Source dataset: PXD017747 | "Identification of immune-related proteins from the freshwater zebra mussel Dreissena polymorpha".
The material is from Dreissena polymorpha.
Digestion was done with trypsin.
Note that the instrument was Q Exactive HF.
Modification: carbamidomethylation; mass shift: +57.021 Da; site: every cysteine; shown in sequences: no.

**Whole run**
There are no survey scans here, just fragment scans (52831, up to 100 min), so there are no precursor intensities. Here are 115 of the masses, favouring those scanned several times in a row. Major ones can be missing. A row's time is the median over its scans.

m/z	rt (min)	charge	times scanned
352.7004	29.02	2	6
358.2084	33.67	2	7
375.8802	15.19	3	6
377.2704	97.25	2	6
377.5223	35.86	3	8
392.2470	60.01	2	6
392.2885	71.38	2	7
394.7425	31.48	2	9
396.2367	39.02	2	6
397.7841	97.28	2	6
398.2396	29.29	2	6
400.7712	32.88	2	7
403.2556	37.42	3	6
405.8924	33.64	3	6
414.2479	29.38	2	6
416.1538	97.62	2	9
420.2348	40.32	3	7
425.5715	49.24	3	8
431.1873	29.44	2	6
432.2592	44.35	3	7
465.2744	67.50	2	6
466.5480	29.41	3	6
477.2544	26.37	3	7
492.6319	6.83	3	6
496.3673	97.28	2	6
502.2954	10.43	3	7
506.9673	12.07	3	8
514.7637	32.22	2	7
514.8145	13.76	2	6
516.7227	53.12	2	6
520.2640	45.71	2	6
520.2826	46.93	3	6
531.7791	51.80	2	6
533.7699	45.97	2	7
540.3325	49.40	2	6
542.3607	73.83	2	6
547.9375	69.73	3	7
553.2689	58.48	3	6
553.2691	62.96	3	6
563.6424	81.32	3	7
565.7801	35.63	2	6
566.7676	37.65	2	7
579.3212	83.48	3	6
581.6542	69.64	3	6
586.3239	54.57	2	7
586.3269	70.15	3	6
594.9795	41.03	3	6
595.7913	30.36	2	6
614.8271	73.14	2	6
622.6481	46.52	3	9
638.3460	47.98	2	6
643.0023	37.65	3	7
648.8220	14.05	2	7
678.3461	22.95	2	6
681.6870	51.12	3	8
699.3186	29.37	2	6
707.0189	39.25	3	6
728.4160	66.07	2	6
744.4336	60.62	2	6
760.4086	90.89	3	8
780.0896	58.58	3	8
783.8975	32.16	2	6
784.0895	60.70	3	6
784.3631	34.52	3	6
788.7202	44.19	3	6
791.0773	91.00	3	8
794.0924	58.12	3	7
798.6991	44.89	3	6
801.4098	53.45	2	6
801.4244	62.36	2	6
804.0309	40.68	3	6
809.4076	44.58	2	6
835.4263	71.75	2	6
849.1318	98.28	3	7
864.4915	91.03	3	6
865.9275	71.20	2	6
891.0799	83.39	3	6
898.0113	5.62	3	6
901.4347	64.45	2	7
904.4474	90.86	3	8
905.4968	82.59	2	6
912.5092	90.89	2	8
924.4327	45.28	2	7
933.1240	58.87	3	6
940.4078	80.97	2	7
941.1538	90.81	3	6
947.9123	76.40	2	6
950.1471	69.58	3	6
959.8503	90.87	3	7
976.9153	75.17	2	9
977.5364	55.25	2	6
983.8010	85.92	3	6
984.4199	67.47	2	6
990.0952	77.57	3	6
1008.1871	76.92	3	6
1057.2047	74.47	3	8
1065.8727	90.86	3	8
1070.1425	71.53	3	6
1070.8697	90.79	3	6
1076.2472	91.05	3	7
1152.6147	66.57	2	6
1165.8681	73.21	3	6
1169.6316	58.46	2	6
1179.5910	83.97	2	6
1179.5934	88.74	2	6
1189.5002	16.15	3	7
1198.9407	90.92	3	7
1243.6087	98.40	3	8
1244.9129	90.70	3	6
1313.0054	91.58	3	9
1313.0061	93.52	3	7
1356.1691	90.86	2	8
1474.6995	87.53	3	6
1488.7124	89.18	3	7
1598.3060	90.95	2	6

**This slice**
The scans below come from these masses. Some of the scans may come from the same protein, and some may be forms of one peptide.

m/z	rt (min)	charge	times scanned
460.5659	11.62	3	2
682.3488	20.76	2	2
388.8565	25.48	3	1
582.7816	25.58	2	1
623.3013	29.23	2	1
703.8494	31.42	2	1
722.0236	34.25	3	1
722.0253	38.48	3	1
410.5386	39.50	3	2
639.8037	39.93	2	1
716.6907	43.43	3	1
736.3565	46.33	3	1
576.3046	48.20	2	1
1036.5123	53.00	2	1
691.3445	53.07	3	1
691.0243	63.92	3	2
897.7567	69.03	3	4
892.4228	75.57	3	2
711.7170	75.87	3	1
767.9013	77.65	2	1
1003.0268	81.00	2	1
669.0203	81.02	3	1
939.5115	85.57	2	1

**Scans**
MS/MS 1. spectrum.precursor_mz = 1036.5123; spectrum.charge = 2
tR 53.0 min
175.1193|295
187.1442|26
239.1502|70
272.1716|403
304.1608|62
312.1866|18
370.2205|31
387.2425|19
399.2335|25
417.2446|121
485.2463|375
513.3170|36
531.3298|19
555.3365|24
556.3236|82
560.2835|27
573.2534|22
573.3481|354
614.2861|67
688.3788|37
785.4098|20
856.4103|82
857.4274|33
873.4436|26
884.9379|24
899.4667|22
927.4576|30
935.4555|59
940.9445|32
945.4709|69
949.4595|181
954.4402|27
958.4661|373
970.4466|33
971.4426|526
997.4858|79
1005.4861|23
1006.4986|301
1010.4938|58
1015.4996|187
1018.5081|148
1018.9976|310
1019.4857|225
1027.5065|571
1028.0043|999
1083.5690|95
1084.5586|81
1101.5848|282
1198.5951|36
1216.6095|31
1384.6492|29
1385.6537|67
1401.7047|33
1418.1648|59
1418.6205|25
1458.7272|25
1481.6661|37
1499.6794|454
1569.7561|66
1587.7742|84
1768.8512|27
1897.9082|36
What each peak is:
175.1193 y1
304.1608 y2
573.3481 y4
688.3788 y5
1101.5848 y8
1216.6095 y9
1458.7272 y11
1587.7742 y12
370.2205 b3
485.2463 b4
614.2861 b5
856.4103 b7
971.4426 b8
1384.6492 b11
1499.6794 b12
1768.8512 b14
884.9379 b14++
1897.9082 b15
949.4595 b15++
555.3365 y4-H2O
556.3236 y4-NH3
1083.5690 y8-H2O
1084.5586 y8-NH3
1198.5951 y9-H2O
1569.7561 y12-H2O
239.1502 b2-NH3
1481.6661 b12-H2O
940.9445 b15-NH3++
1027.5065 precursor-H2O++
1028.0043 precursor-NH3++
399.2335 int IRE
Leading candidate: VRNDELEDYLHDIRER
Chance of being right: 0.99
Close rivals: n/a

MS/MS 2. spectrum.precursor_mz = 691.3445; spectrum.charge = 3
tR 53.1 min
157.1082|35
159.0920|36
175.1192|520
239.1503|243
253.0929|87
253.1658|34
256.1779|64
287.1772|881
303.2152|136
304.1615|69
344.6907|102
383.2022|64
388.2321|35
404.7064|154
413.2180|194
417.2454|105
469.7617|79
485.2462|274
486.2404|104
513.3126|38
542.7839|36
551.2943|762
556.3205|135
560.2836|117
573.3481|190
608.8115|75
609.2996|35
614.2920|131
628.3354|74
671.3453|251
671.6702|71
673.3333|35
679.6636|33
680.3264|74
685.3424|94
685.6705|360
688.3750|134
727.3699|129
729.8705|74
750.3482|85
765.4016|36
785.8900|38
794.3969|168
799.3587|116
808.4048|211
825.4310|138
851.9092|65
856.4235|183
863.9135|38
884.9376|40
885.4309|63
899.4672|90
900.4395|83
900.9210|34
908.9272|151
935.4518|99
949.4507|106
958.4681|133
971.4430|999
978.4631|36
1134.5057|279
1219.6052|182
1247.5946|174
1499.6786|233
The same neutral mass as scan 1, in a different charge state and at about the same time. Recurring here: that scan's b8, b12, b14++, b15++, y1, y2, y4 and y5.
What each peak is:
175.1192 y1
304.1615 y2
573.3481 y4
287.1772 y4++
688.3750 y5
344.6907 y5++
825.4310 y6
413.2180 y6++
469.7617 y7++
551.2943 y8++
608.8115 y9++
673.3333 y10++
729.8705 y11++
794.3969 y12++
851.9092 y13++
908.9272 y14++
256.1779 b2
485.2462 b4
614.2920 b5
727.3699 b6
856.4235 b7
971.4430 b8
1134.5057 b9
1247.5946 b10
1499.6786 b12
750.3482 b12++
884.9376 b14++
949.4507 b15++
157.1082 y1-H2O
556.3205 y4-NH3
671.3453 y5-NH3
808.4048 y6-NH3
404.7064 y6-NH3++
542.7839 y8-NH3++
785.8900 y12-NH3++
978.4631 y15-NH3++
239.1503 b2-NH3
1219.6052 a10
685.3424 precursor-H2O+++
685.6705 precursor-NH3+++
253.0929 int HD
Leading candidate: VRNDELEDYLHDIRER
Chance of being right: 0.99
Close rivals: n/a

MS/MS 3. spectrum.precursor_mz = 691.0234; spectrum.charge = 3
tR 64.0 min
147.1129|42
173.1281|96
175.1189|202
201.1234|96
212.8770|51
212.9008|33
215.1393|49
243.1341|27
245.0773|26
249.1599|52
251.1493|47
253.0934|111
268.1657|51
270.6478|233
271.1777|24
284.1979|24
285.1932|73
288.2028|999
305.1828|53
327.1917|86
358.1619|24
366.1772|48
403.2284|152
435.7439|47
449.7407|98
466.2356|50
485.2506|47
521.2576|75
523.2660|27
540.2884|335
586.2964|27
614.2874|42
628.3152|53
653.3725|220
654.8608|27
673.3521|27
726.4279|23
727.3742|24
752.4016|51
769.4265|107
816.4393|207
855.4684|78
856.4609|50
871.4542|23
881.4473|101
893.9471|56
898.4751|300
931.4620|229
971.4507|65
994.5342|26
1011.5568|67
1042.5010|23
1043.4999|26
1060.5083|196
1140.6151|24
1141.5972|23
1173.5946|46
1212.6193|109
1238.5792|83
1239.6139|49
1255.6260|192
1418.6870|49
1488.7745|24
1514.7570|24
What each peak is:
175.1189 y1
288.2028 y2
403.2284 y3
540.2884 y4
270.6478 y4++
653.3725 y5
327.1917 y5++
816.4393 y6
931.4620 y7
466.2356 y7++
1060.5083 y8
1173.5946 y9
893.9471 y14++
285.1932 b2
769.4265 b6
898.4751 b7
449.7407 b7++
1011.5568 b8
1140.6151 b9
1255.6260 b10
628.3152 b10++
1418.6870 b11
271.1777 y2-NH3
523.2660 y4-NH3
1042.5010 y8-H2O
268.1657 b2-NH3
752.4016 b6-NH3
881.4473 b7-NH3
994.5342 b8-NH3
1514.7570 b12-NH3
215.1393 int EL-CO
243.1341 int EL
245.0773 int DE
251.1493 int LH
253.0934 int HD
358.1619 int DEL
366.1772 int LHD
1043.4999 y8-H2O isotope
Leading candidate: LK(+43.01)VRNDELEDYLHDIR
Chance of being right: 0.75
Close rivals: (+43.01)-LKVRNDELEDYLHDIR (0.15)
Same sequence; the site is what is uncertain.

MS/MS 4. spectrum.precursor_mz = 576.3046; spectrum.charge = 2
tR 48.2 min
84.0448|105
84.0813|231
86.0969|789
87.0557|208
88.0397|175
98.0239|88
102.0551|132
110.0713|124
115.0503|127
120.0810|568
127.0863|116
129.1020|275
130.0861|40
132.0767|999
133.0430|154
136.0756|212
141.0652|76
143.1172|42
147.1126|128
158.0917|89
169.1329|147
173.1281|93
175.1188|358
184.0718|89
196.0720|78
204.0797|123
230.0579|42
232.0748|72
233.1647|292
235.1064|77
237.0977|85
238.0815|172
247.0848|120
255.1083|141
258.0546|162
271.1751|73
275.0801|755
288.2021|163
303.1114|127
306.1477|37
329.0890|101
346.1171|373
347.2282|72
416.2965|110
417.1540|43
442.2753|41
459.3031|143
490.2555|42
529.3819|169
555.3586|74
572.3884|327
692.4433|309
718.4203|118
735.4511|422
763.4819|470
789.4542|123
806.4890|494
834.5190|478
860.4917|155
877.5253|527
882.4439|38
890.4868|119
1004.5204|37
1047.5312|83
What each peak is:
175.1188 y1
288.2021 y2
459.3031 y3
572.3884 y4
735.4511 y5
806.4890 y6
877.5253 y7
275.0801 b2
346.1171 b3
417.1540 b4
158.0917 y1-NH3
271.1751 y2-NH3
442.2753 y3-NH3
555.3586 y4-NH3
718.4203 y5-NH3
789.4542 y6-NH3
860.4917 y7-NH3
258.0546 b2-NH3
329.0890 b3-NH3
87.0557 a1
247.0848 a2
204.0797 int CA-CO
232.0748 int CA
235.1064 int AY
303.1114 int CAA
86.0969 imm L/I
133.0430 imm C(cam)
136.0756 imm Y
Leading candidate: NCAAYLK(+43.01)LR
Chance of being right: 0.90
Close rivals: n/a

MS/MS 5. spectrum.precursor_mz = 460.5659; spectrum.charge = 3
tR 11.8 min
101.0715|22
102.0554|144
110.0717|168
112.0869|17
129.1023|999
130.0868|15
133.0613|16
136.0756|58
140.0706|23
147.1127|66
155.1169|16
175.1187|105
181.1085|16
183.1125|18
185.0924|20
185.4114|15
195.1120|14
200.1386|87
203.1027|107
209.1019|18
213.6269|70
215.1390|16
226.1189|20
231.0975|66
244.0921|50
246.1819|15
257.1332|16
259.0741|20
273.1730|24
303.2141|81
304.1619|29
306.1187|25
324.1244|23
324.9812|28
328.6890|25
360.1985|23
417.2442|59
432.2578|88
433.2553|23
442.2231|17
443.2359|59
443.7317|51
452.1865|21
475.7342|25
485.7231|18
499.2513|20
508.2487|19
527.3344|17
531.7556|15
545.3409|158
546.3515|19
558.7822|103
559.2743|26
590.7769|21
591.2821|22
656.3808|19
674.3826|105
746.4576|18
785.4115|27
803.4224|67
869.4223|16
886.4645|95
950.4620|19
What each peak is:
147.1127 y1
303.2141 y2
432.2578 y3
545.3409 y4
273.1730 y4++
674.3826 y5
803.4224 y6
950.4620 y7
475.7342 y7++
590.7769 y9++
200.1386 b2
129.1023 y1-H2O
130.0868 y1-NH3
527.3344 y4-H2O
328.6890 y5-H2O++
785.4115 y6-H2O
886.4645 y7-CH4SO
443.7317 y7-CH4SO++
558.7822 y9-CH4SO++
183.1125 b2-NH3
102.0554 imm E
112.0869 imm R-NH3
591.2821 y9++ isotope
Leading candidate: AKTEM(+15.99)EELERK
Chance of being right: 0.99
Close rivals: n/a

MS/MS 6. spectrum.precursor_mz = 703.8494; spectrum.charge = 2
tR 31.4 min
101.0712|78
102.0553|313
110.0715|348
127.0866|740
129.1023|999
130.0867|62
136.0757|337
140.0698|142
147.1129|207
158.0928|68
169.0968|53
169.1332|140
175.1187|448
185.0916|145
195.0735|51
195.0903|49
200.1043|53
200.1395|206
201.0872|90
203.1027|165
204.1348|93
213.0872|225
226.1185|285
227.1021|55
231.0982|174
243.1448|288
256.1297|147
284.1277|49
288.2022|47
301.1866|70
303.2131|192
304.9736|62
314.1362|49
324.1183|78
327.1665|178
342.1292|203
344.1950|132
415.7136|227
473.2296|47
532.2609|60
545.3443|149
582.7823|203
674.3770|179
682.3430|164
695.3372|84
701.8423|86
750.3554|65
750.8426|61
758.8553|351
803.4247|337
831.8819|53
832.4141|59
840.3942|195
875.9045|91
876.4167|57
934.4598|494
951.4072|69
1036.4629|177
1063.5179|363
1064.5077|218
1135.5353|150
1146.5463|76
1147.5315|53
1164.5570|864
Relative to scan 5, the neutral mass is about 27.01 Da heavier. The peaks in common include that scan's y1, y2, y4, y5 and y6.
What each peak is:
147.1129 y1
303.2131 y2
545.3443 y4
674.3770 y5
803.4247 y6
934.4598 y7
1063.5179 y8
532.2609 y8++
1164.5570 y9
582.7823 y9++
243.1448 b2
344.1950 b3
473.2296 b4
129.1023 y1-H2O
130.0867 y1-NH3
1146.5463 y9-H2O
1147.5315 y9-NH3
226.1185 b2-NH3
327.1665 b3-NH3
695.3372 precursor-NH3++
102.0553 imm E
Leading candidate: AK(+43.01)TEMEELERK
Chance of being right: 0.80
Close rivals: (+43.01)-AKTEMEELERK (0.05)
Same sequence; the site is what is uncertain.

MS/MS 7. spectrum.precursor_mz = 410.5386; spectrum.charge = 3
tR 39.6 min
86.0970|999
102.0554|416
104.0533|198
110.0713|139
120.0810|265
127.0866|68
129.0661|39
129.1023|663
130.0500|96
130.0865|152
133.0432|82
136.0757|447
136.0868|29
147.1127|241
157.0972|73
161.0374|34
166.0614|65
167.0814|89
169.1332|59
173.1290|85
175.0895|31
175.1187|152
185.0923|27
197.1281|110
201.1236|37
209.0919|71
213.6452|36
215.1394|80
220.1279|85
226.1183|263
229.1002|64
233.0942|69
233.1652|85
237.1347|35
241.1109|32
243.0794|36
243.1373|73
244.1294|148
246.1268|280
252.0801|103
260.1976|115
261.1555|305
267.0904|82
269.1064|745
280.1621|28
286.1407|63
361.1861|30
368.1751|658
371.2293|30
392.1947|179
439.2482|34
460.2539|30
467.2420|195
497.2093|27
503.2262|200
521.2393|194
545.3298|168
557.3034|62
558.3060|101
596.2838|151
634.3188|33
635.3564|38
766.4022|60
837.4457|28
What each peak is:
147.1127 y1
261.1555 y2
392.1947 y3
521.2393 y4
634.3188 y5
269.1064 b2
368.1751 b3
467.2420 b4
596.2838 b5
129.1023 y1-H2O
130.0865 y1-NH3
244.1294 y2-NH3
503.2262 y4-H2O
241.1109 a2
439.2482 a4
237.1347 int HV
86.0970 imm L/I
102.0554 imm E
104.0533 imm M
110.0713 imm H
Leading candidate: MHVVEIEMNK
Chance of being right: 0.99
Close rivals: n/a

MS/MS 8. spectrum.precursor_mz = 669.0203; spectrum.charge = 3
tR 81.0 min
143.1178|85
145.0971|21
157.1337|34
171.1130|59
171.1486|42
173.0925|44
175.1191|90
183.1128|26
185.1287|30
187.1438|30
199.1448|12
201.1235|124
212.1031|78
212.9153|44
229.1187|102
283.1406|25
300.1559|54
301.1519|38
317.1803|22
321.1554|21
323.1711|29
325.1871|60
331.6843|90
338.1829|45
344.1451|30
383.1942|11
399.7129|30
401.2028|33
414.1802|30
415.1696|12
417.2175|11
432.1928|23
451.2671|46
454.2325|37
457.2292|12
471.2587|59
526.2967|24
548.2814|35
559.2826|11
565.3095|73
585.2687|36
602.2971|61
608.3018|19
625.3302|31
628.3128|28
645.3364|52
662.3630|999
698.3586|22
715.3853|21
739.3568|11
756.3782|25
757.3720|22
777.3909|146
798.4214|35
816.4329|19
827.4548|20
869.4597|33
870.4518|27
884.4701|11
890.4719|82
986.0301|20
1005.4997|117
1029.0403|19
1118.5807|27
What each peak is:
175.1191 y1
338.1829 y2
451.2671 y3
565.3095 y4
662.3630 y5
331.6843 y5++
777.3909 y6
890.4719 y7
1005.4997 y8
1118.5807 y9
171.1130 b2
300.1559 b3
471.2587 b4
602.2971 b5
715.3853 b6
816.4329 b7
321.1554 y2-NH3
548.2814 y4-NH3
645.3364 y5-NH3
323.1711 y5-NH3++
454.2325 b4-NH3
585.2687 b5-NH3
698.3586 b6-NH3
798.4214 b7-H2O
399.7129 b7-H2O++
869.4597 b8-H2O
143.1178 a2
145.0971 int TA-CO
157.1337 int AL-CO
173.0925 int TA
185.1287 int AL
201.1235 int VE-CO
212.1031 int PN
229.1187 int VE
283.1406 int EK(+43.01)-H2O
301.1519 int EK(+43.01)
325.1871 int PNL
344.1451 int DLD
401.2028 int TALD
414.1802 int EK(+43.01)M-H2O
417.2175 int MITA
432.1928 int EK(+43.01)M
457.2292 int LDLD
Leading candidate: AVEK(+43.01)MITALDLDPNLYR
Chance of being right: 0.90
Close rivals: n/a

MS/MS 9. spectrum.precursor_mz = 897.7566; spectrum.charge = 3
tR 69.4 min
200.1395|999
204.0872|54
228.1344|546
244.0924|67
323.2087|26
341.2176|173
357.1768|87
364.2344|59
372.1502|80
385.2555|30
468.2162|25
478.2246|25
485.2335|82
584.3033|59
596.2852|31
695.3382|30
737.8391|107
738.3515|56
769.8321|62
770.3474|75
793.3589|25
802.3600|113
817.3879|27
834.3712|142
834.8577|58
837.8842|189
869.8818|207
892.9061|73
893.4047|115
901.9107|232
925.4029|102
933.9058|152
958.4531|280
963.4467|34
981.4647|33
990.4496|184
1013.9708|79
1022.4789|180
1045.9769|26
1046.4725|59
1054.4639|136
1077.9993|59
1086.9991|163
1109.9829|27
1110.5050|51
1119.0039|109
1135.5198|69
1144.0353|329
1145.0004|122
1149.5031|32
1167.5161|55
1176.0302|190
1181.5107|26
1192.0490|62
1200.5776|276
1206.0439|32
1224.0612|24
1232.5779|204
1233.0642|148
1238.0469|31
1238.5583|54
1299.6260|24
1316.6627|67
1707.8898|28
What each peak is:
478.2246 y4
963.4467 y8
596.2852 y10++
769.8321 y13++
834.3712 y14++
869.8818 y15++
933.9058 y16++
990.4496 y17++
1119.0039 y19++
1176.0302 y20++
1232.5779 y21++
228.1344 b2
341.2176 b3
584.3033 b5
817.3879 y7-NH3
737.8391 y13-CH4SO++
802.3600 y14-CH4SO++
837.8842 y15-CH4SO++
901.9107 y16-CH4SO++
925.4029 y16-NH3++
958.4531 y17-CH4SO++
1045.9769 y18-NH3++
1086.9991 y19-CH4SO++
1109.9829 y19-H2O++
1167.5161 y20-NH3++
1224.0612 y21-NH3++
323.2087 b3-H2O
695.3382 b6-NH3
200.1395 a2
244.0924 int NE
357.1768 int LNE
372.1502 int NEQ
485.2335 int LNEQ
1046.4725 y18-NH3++ isotope
Leading candidate: NILNEQLQAEAEM(+15.99)VEEARETSDR
Chance of being right: 0.99
Close rivals: n/a

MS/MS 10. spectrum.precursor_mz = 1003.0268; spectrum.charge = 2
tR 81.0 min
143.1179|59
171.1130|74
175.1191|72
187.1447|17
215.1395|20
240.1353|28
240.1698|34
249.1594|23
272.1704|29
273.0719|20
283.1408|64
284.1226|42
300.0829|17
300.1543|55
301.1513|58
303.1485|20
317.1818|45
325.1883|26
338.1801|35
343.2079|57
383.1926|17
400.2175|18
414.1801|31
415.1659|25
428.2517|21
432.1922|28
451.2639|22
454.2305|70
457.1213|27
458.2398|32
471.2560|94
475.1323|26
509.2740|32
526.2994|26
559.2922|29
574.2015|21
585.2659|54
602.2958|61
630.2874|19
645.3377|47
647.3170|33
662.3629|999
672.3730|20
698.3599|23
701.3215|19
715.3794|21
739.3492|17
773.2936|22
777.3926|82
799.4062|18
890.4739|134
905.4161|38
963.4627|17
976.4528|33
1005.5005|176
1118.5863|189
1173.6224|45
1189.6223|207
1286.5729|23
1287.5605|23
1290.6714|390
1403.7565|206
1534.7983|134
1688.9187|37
The same neutral mass as scan 8, in a different charge state and at about the same time. Shared peaks include that scan's y1, y2, y3, y5, y6, y7, y8 and y9.
What each peak is:
175.1191 y1
338.1801 y2
451.2639 y3
662.3629 y5
777.3926 y6
890.4739 y7
1005.5005 y8
1118.5863 y9
1189.6223 y10
1290.6714 y11
1403.7565 y12
1534.7983 y13
171.1130 b2
300.1543 b3
471.2560 b4
602.2958 b5
715.3794 b6
645.3377 y5-NH3
454.2305 b4-NH3
585.2659 b5-NH3
698.3599 b6-NH3
799.4062 b7-NH3
143.1179 a2
187.1447 int IT-CO
215.1395 int IT
283.1408 int EK(+43.01)-H2O
301.1513 int EK(+43.01)
303.1485 int K(+43.01)M
325.1883 int PNL
400.2175 int VEK(+43.01)
414.1801 int EK(+43.01)M-H2O
432.1922 int EK(+43.01)M
Leading candidate: AVEK(+43.01)MITALDLDPNLYR
Chance of being right: 0.90
Close rivals: n/a

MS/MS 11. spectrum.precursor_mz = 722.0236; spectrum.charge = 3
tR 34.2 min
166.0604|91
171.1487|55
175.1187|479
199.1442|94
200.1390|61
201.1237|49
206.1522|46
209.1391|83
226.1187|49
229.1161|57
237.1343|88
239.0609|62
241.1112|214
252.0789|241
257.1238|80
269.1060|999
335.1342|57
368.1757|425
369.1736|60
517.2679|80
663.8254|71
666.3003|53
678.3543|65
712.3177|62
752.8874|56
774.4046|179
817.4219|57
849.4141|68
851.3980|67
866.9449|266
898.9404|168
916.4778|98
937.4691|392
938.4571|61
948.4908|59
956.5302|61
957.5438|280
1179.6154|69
What each peak is:
175.1187 y1
517.2679 y4
774.4046 y6
937.4691 y7
1179.6154 y9
663.8254 y10++
849.4141 y13++
898.9404 y14++
948.4908 y15++
269.1060 b2
368.1757 b3
866.9449 y14-CH4SO++
916.4778 y15-CH4SO++
241.1112 a2
171.1487 int VV-CO
199.1442 int VV
201.1237 int VE-CO
209.1391 int HV-CO
229.1161 int VE
237.1343 int HV
Leading candidate: MHVVEIEM(+15.99)NKYKENLDR
Chance of being right: 0.99
Close rivals: n/a

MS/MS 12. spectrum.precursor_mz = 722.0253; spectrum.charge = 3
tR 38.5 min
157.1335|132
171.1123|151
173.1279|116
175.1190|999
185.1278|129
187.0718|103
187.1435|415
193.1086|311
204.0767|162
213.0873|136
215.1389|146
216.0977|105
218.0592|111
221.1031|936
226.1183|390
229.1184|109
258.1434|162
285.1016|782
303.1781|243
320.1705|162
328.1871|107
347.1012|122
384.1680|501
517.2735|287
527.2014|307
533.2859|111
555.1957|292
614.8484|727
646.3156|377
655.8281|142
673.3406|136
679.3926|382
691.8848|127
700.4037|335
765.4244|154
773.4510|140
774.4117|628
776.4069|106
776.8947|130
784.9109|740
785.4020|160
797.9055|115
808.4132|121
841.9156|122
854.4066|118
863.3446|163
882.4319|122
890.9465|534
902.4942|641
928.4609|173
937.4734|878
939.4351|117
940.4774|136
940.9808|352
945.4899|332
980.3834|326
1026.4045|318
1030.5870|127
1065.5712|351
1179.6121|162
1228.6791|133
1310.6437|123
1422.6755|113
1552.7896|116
Same precursor as scan 11, but 4 min later. A modification may sit on another residue here, which would move the fragments between the two sites. Recurring here: scan 11's y1, y4, y6, y7 and y9.
What each peak is:
175.1190 y1
517.2735 y4
646.3156 y5
774.4117 y6
937.4734 y7
1065.5712 y8
533.2859 y8++
1179.6121 y9
1310.6437 y10
655.8281 y10++
1552.7896 y12
776.8947 y12++
890.9465 y14++
940.4774 y15++
285.1016 b2
384.1680 b3
854.4066 b7
1422.6755 y11-NH3
882.4319 y14-NH3++
221.1031 b2-CH4SO
320.1705 b3-CH4SO
328.1871 int VVE
Leading candidate: M(+15.99)HVVEIEMNKYKENLDR
Chance of being right: 0.99
Close rivals: n/a

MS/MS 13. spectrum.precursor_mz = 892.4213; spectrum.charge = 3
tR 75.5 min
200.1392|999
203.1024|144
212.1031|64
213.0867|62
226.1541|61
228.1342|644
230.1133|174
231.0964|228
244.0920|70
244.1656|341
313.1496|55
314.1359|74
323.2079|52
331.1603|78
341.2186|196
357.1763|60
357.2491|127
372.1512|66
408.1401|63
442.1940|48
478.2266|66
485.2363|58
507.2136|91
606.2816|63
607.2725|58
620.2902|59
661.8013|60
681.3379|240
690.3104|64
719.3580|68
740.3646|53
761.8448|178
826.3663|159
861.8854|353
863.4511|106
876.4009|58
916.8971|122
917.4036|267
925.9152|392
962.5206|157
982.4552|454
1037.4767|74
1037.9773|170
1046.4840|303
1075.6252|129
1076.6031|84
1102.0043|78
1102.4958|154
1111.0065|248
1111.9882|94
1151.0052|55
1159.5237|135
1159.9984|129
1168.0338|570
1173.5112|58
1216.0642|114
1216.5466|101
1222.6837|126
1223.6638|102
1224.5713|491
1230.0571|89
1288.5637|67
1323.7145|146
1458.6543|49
Relative to scan 9, this peptide measures about 16.01 Da lighter. The peaks in common include that scan's b2, b3 and y4. Shifted by that mass, divided by the ion's charge: scan 9's y13++ to 761.8448, y14++ to 826.3663, y15++ to 861.8854, y16++ to 925.9152, y17++ to 982.4552.
What each peak is:
478.2266 y4
607.2725 y5
661.8013 y11++
761.8448 y13++
826.3663 y14++
861.8854 y15++
925.9152 y16++
982.4552 y17++
1046.4840 y18++
1111.0065 y19++
1168.0338 y20++
1224.5713 y21++
228.1342 b2
341.2186 b3
917.4036 y16-NH3++
1037.4767 y18-H2O++
1037.9773 y18-NH3++
1102.0043 y19-H2O++
1102.4958 y19-NH3++
1159.5237 y20-NH3++
1216.0642 y21-NH3++
323.2079 b3-H2O
200.1392 a2
203.1024 int ET-CO
213.0867 int ET-H2O
231.0964 int ET
244.0920 int NE
357.1763 int LNE
372.1512 int NEQ
485.2363 int LNEQ
Leading candidate: NILNEQLQAEAEMVEEARETSDR
Chance of being right: 0.99
Close rivals: n/a

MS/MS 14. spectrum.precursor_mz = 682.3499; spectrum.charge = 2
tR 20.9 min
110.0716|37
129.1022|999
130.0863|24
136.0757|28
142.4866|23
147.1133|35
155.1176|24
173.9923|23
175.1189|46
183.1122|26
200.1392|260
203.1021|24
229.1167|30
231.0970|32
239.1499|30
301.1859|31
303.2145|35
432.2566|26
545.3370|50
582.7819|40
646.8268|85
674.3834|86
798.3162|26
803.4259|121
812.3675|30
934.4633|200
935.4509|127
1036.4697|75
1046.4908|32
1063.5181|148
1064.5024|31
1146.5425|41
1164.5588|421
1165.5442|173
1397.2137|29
Compared with scan 5, this peptide measures about 15.99 Da lighter. Shared peaks include that scan's b2, y1, y2, y3, y4, y5 and y6. Shifted by that mass, divided by the ion's charge: scan 5's y7 to 934.4633, y9++ to 582.7819.
What each peak is:
147.1133 y1
303.2145 y2
432.2566 y3
545.3370 y4
674.3834 y5
803.4259 y6
934.4633 y7
1063.5181 y8
1164.5588 y9
582.7819 y9++
646.8268 y10++
200.1392 b2
301.1859 b3
129.1022 y1-H2O
130.0863 y1-NH3
1046.4908 y8-NH3
1146.5425 y9-H2O
183.1122 b2-NH3
203.1021 int TE-CO
231.0970 int TE
Leading candidate: AKTEMEELERK
Chance of being right: 0.99
Close rivals: n/a

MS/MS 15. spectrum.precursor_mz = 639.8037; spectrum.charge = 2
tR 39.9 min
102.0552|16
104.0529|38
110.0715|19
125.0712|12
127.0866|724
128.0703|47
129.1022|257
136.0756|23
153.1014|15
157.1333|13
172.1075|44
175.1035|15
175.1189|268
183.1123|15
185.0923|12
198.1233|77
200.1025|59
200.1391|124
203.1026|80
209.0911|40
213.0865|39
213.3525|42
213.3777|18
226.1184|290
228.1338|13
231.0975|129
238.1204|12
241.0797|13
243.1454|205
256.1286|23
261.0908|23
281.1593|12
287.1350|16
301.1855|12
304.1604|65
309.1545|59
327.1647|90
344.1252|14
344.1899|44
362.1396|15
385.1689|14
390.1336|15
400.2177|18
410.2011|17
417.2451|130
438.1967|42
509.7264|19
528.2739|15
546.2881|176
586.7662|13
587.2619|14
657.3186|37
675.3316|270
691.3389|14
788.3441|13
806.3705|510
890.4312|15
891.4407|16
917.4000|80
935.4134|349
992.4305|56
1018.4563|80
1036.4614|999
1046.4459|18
What each peak is:
175.1189 y1
304.1604 y2
417.2451 y3
546.2881 y4
675.3316 y5
806.3705 y6
935.4134 y7
1036.4614 y8
243.1454 b2
344.1899 b3
287.1350 y2-NH3
400.2177 y3-NH3
528.2739 y4-H2O
657.3186 y5-H2O
917.4000 y7-H2O
1018.4563 y8-H2O
509.7264 y8-H2O++
226.1184 b2-NH3
327.1647 b3-NH3
203.1026 int TE-CO
213.0865 int TE-H2O
231.0975 int TE
261.0908 int EM
344.1252 int TEM-H2O
362.1396 int TEM
390.1336 int EME
102.0552 imm E
104.0529 imm M
Leading candidate: AK(+43.01)TEMEELER
Chance of being right: 0.90
Close rivals: n/a

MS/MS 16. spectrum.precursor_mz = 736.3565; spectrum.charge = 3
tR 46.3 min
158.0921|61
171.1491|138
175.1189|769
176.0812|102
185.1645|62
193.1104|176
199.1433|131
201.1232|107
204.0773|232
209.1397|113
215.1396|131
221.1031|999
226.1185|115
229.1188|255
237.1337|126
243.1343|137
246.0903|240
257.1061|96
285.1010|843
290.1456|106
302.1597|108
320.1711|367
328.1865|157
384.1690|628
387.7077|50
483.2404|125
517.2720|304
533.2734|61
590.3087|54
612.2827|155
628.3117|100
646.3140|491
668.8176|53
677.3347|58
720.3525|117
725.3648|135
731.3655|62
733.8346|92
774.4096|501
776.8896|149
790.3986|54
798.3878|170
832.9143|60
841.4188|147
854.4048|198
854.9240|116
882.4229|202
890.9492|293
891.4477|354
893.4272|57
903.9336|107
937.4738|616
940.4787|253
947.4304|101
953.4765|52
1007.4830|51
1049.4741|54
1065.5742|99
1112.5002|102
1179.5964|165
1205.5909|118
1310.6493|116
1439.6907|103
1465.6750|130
What each peak is: no ion series assigned
Leading candidate: unknown

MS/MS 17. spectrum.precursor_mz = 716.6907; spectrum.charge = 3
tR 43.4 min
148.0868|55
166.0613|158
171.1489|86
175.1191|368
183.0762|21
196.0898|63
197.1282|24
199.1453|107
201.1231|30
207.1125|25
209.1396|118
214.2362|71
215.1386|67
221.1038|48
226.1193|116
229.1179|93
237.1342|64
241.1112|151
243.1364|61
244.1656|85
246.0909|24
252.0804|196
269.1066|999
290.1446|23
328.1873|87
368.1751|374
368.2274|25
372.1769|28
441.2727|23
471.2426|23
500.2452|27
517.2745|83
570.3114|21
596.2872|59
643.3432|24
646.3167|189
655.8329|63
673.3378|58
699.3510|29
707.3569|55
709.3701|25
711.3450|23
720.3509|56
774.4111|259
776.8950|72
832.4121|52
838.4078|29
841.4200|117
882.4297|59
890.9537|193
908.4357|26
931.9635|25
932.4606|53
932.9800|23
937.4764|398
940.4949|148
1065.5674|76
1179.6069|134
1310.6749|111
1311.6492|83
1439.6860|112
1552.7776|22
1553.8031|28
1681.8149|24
Against scan 11, the neutral mass is about 16.00 Da lighter. Recurring here: scan 11's b2, b3, y1, y4, y6, y7 and y9. Shifted by that mass, divided by the ion's charge: scan 11's y10++ to 655.8329, y13++ to 841.4200, y14++ to 890.9537, y15++ to 940.4949.
What each peak is:
175.1191 y1
290.1446 y2
517.2745 y4
646.3167 y5
774.4111 y6
937.4764 y7
1065.5674 y8
1179.6069 y9
655.8329 y10++
1439.6860 y11
720.3509 y11++
1552.7776 y12
776.8950 y12++
1681.8149 y13
841.4200 y13++
890.9537 y14++
940.4949 y15++
269.1066 b2
368.1751 b3
596.2872 b5
709.3701 b6
838.4078 b7
500.2452 y4-NH3
711.3450 y11-H2O++
832.4121 y13-H2O++
882.4297 y14-NH3++
931.9635 y15-NH3++
241.1112 a2
171.1489 int VV-CO
199.1453 int VV
201.1231 int VE-CO
209.1396 int HV-CO
215.1386 int EI-CO
229.1179 int VE
237.1342 int HV
243.1364 int EI
246.0909 int MN
328.1873 int VVE
372.1769 int EIE
441.2727 int VVEI
471.2426 int VEIE
932.4606 y15-NH3++ isotope
Leading candidate: MHVVEIEMNKYKENLDR
Chance of being right: 0.99
Close rivals: n/a

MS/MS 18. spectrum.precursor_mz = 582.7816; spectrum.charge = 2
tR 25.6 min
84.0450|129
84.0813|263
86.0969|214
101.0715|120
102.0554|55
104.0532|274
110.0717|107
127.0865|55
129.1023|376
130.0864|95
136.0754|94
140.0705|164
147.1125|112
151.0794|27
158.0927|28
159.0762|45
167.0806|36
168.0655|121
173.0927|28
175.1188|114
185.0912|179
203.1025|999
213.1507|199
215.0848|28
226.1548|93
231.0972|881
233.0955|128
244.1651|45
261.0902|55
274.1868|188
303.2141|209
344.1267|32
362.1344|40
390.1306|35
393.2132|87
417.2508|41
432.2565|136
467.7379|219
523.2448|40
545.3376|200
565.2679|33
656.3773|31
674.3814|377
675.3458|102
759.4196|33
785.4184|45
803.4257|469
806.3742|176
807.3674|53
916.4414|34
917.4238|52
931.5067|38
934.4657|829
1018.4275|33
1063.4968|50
Relative to scan 14, the neutral mass is about 199.14 Da lighter. The peaks in common include scan 14's y1, y2, y3, y4, y5, y6, y7 and y8.
What each peak is:
147.1125 y1
303.2141 y2
432.2565 y3
545.3376 y4
674.3814 y5
803.4257 y6
934.4657 y7
467.7379 y7++
1063.4968 y8
231.0972 b2
362.1344 b3
129.1023 y1-H2O
130.0864 y1-NH3
656.3773 y5-H2O
785.4184 y6-H2O
393.2132 y6-H2O++
344.1267 b3-H2O
203.1025 a2
233.0955 int EM-CO
261.0902 int EM
390.1306 int EME
84.0450 imm E-H2O
84.0813 imm K-NH3
86.0969 imm L/I
102.0554 imm E
104.0532 imm M
Leading candidate: TEMEELERK
Chance of being right: 0.99
Close rivals: n/a

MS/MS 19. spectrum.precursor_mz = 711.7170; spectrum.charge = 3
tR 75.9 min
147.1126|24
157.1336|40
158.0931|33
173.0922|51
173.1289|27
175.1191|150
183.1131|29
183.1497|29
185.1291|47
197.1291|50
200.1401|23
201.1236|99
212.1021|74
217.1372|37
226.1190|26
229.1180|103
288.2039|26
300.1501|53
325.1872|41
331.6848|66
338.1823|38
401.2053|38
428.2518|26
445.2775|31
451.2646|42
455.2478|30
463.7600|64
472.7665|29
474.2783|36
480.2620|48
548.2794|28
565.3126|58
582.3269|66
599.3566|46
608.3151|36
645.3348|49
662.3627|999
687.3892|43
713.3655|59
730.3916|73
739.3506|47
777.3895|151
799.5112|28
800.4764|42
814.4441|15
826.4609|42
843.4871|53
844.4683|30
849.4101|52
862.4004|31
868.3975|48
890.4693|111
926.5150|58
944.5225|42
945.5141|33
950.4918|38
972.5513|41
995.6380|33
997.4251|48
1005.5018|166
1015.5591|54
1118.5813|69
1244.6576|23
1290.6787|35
Relative to scan 8, this peptide measures about 128.09 Da heavier. Shared peaks include that scan's y3, y4, y5, y5++, y6, y7, y8 and y9. Shifted by that mass: scan 8's b3 to 428.2518 (b4 here), b4 to 599.3566 (b5 here), b5 to 730.3916 (b6 here), b6 to 843.4871 (b7 here), b7 to 944.5225 (b8 here).
What each peak is:
175.1191 y1
338.1823 y2
451.2646 y3
565.3126 y4
662.3627 y5
331.6848 y5++
777.3895 y6
890.4693 y7
1005.5018 y8
1118.5813 y9
1290.6787 y11
200.1401 b2
428.2518 b4
599.3566 b5
730.3916 b6
843.4871 b7
944.5225 b8
472.7665 b8++
1015.5591 b9
158.0931 y1-NH3
548.2794 y4-NH3
645.3348 y5-NH3
183.1131 b2-NH3
582.3269 b5-NH3
713.3655 b6-NH3
826.4609 b7-NH3
926.5150 b8-H2O
463.7600 b8-H2O++
157.1336 int AL-CO
173.0922 int TA
185.1291 int AL
201.1236 int VE-CO
212.1021 int PN
229.1180 int VE
325.1872 int PNL
401.2053 int TALD
Leading candidate: KAVEK(+43.01)MITALDLDPNLYR
Chance of being right: 0.90
Close rivals: n/a

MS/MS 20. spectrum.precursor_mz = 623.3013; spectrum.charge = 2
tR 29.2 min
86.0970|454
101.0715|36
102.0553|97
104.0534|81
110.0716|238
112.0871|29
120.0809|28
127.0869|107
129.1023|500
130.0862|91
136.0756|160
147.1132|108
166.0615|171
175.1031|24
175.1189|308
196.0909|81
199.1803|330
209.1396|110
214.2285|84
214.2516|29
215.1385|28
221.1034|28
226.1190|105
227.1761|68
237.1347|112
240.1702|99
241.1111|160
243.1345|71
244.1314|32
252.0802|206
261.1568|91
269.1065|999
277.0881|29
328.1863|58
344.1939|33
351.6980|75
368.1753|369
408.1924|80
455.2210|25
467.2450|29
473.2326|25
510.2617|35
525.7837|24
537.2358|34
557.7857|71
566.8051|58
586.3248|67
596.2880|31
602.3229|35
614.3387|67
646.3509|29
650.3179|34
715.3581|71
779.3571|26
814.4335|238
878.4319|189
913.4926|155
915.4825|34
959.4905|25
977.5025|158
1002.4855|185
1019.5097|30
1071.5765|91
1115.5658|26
Relative to scan 7, this peptide measures about 15.99 Da heavier. Recurring here: scan 7's b2, b3, b4, b5, y1 and y2. Moved by the same mass: that scan's y3 to 408.1924, y4 to 537.2358, y5 to 650.3179.
What each peak is:
147.1132 y1
261.1568 y2
408.1924 y3
537.2358 y4
650.3179 y5
779.3571 y6
878.4319 y7
977.5025 y8
557.7857 y9++
269.1065 b2
368.1753 b3
467.2450 b4
596.2880 b5
129.1023 y1-H2O
130.0862 y1-NH3
244.1314 y2-NH3
344.1939 y3-CH4SO
586.3248 y5-CH4SO
814.4335 y7-CH4SO
959.4905 y8-H2O
525.7837 y9-CH4SO++
241.1111 a2
209.1396 int HV-CO
215.1385 int EI-CO
237.1347 int HV
243.1345 int EI
277.0881 int EM(+15.99)
328.1863 int VVE
86.0970 imm L/I
102.0553 imm E
104.0534 imm M
110.0716 imm H
Leading candidate: MHVVEIEM(+15.99)NK
Chance of being right: 0.99
Close rivals: n/a

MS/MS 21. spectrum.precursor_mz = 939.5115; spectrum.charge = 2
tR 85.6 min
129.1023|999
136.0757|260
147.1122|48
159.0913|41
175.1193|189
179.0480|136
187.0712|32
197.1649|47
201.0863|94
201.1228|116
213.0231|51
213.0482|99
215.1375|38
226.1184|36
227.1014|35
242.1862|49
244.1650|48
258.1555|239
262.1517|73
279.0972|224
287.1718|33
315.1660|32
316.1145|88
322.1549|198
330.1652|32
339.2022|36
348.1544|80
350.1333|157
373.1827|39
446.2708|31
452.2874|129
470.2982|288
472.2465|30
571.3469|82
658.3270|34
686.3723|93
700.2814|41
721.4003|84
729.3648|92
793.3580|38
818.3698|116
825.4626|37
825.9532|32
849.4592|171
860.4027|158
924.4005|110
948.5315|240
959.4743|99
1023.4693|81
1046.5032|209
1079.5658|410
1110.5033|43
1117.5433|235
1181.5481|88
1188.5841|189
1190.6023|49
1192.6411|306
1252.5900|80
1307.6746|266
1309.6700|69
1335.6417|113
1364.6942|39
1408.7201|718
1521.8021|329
What each peak is:
175.1193 y1
262.1517 y2
446.2708 y4
721.4003 y6
849.4592 y7
948.5315 y8
1079.5658 y9
1192.6411 y10
1307.6746 y11
1408.7201 y12
1521.8021 y13
825.4626 y14++
470.2982 b4
571.3469 b5
686.3723 b6
339.2022 b3-H2O
452.2874 b4-H2O
201.1228 a2
215.1375 int LT
242.1862 int LK
330.1652 int LTD
Leading candidate: DLKLTDIMVQFQALSR
Chance of being right: 0.99
Close rivals: n/a

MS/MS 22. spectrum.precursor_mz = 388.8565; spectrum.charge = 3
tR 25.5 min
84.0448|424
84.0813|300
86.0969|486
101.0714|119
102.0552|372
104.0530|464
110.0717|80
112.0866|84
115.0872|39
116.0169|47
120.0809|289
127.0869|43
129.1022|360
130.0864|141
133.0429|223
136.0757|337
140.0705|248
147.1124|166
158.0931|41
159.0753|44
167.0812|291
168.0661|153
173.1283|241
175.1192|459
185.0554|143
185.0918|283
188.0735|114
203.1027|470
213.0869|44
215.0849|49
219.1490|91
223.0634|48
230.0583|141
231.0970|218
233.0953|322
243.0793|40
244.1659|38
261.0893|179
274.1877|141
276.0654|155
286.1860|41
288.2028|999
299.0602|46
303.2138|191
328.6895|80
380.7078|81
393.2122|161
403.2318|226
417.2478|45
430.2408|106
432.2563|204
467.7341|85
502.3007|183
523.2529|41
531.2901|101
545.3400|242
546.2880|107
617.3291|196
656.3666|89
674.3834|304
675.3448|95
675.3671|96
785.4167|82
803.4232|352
The same neutral mass as scan 18, in a different charge state and at about the same time. The peaks in common include scan 18's b2, y1, y2, y3, y4, y5, y6 and y7++.
What each peak is:
147.1124 y1
303.2138 y2
432.2563 y3
545.3400 y4
674.3834 y5
803.4232 y6
467.7341 y7++
231.0970 b2
129.1022 y1-H2O
130.0864 y1-NH3
286.1860 y2-NH3
656.3666 y5-H2O
328.6895 y5-H2O++
785.4167 y6-H2O
393.2122 y6-H2O++
523.2529 y8-H2O++
213.0869 b2-H2O
203.1027 a2
84.0448 imm E-H2O
84.0813 imm K-NH3
86.0969 imm L/I
102.0552 imm E
104.0530 imm M
112.0866 imm R-NH3
Leading candidate: TEMEELERK
Chance of being right: 0.99
Close rivals: n/a

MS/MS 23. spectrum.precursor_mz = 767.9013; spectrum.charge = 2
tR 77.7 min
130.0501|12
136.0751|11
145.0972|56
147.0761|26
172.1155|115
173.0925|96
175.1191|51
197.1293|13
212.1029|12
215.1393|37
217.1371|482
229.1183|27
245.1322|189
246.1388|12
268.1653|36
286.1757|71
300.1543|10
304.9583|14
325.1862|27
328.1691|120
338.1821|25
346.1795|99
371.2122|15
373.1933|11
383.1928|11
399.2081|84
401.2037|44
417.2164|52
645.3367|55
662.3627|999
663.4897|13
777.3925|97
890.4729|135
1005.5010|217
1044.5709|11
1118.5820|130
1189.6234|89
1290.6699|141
Relative to scan 10, this peptide measures about 470.25 Da lighter. Recurring here: scan 10's y2, y5, y6, y7, y8, y9, y10 and y11. Shifted by that mass: that scan's b6 to 245.1322 (b2 here).
What each peak is:
175.1191 y1
338.1821 y2
662.3627 y5
777.3925 y6
890.4729 y7
1005.5010 y8
1118.5820 y9
1189.6234 y10
1290.6699 y11
245.1322 b2
346.1795 b3
417.2164 b4
328.1691 b3-H2O
399.2081 b4-H2O
217.1371 a2
145.0972 int TA-CO
173.0925 int TA
197.1293 int IT-H2O
212.1029 int PN
215.1393 int IT
229.1183 int LD
268.1653 int ITA-H2O
286.1757 int ITA
300.1543 int ALD
325.1862 int PNL
401.2037 int TALD
136.0751 imm Y
Leading candidate: MITALDLDPNLYR
Chance of being right: 0.99
Close rivals: n/a

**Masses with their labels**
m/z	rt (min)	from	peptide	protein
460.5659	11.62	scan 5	AKTEM(+15.99)EELERK	Myosin motor domain-containing protein (A0A9D4RDQ0)
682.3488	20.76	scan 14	AKTEMEELERK	Myosin motor domain-containing protein (A0A9D4RDQ0)
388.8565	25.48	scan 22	TEMEELERK	Myosin motor domain-containing protein (A0A9D4RDQ0)
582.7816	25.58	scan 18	TEMEELERK	Myosin motor domain-containing protein (A0A9D4RDQ0)
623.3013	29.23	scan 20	MHVVEIEM(+15.99)NK	Myosin motor domain-containing protein (A0A9D4RDQ0)
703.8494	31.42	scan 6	AK(+43.01)TEMEELERK (site uncertain)	Myosin motor domain-containing protein (A0A9D4RDQ0)
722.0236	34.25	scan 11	MHVVEIEM(+15.99)NKYKENLDR	Myosin motor domain-containing protein (A0A9D4RDQ0)
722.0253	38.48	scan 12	M(+15.99)HVVEIEMNKYKENLDR	Myosin motor domain-containing protein (A0A9D4RDQ0)
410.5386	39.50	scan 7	MHVVEIEMNK	Myosin motor domain-containing protein (A0A9D4RDQ0)
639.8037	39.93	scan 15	AK(+43.01)TEMEELER	Myosin motor domain-containing protein (A0A9D4RDQ0)
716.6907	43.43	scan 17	MHVVEIEMNKYKENLDR	Myosin motor domain-containing protein (A0A9D4RDQ0)
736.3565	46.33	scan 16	unlabelled	-
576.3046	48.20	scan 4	NCAAYLK(+43.01)LR	Myosin motor domain-containing protein (A0A9D4RDQ0)
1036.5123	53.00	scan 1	VRNDELEDYLHDIRER	Myosin motor domain-containing protein (A0A9D4RDQ0)
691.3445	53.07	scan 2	VRNDELEDYLHDIRER	Myosin motor domain-containing protein (A0A9D4RDQ0)
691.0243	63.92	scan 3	LK(+43.01)VRNDELEDYLHDIR (site uncertain)	Myosin motor domain-containing protein (A0A9D4RDQ0)
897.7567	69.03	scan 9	NILNEQLQAEAEM(+15.99)VEEARETSDR	Myosin motor domain-containing protein (A0A9D4RDQ0)
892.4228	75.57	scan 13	NILNEQLQAEAEMVEEARETSDR	Myosin motor domain-containing protein (A0A9D4RDQ0)
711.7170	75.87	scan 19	KAVEK(+43.01)MITALDLDPNLYR	Myosin motor domain-containing protein (A0A9D4RDQ0)
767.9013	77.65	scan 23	MITALDLDPNLYR	Myosin motor domain-containing protein (A0A9D4RDQ0)
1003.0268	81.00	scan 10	AVEK(+43.01)MITALDLDPNLYR	Myosin motor domain-containing protein (A0A9D4RDQ0)
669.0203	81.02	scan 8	AVEK(+43.01)MITALDLDPNLYR	Myosin motor domain-containing protein (A0A9D4RDQ0)
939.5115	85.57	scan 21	DLKLTDIMVQFQALSR	Myosin motor domain-containing protein (A0A9D4RDQ0)

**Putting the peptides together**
- Scans 1, 2, 3, 4, 5, 6, 7, 8, 9, 10, 11, 12, 13, 14, 15, 17, 18, 19, 20, 21, 22 and 23: 13 peptides of Myosin motor domain-containing protein (DPMN_026642, A0A9D4RDQ0). These scans cover residues 638-655, 676-691, 715-723, 747-774 and 783-823 of its 1856 residues.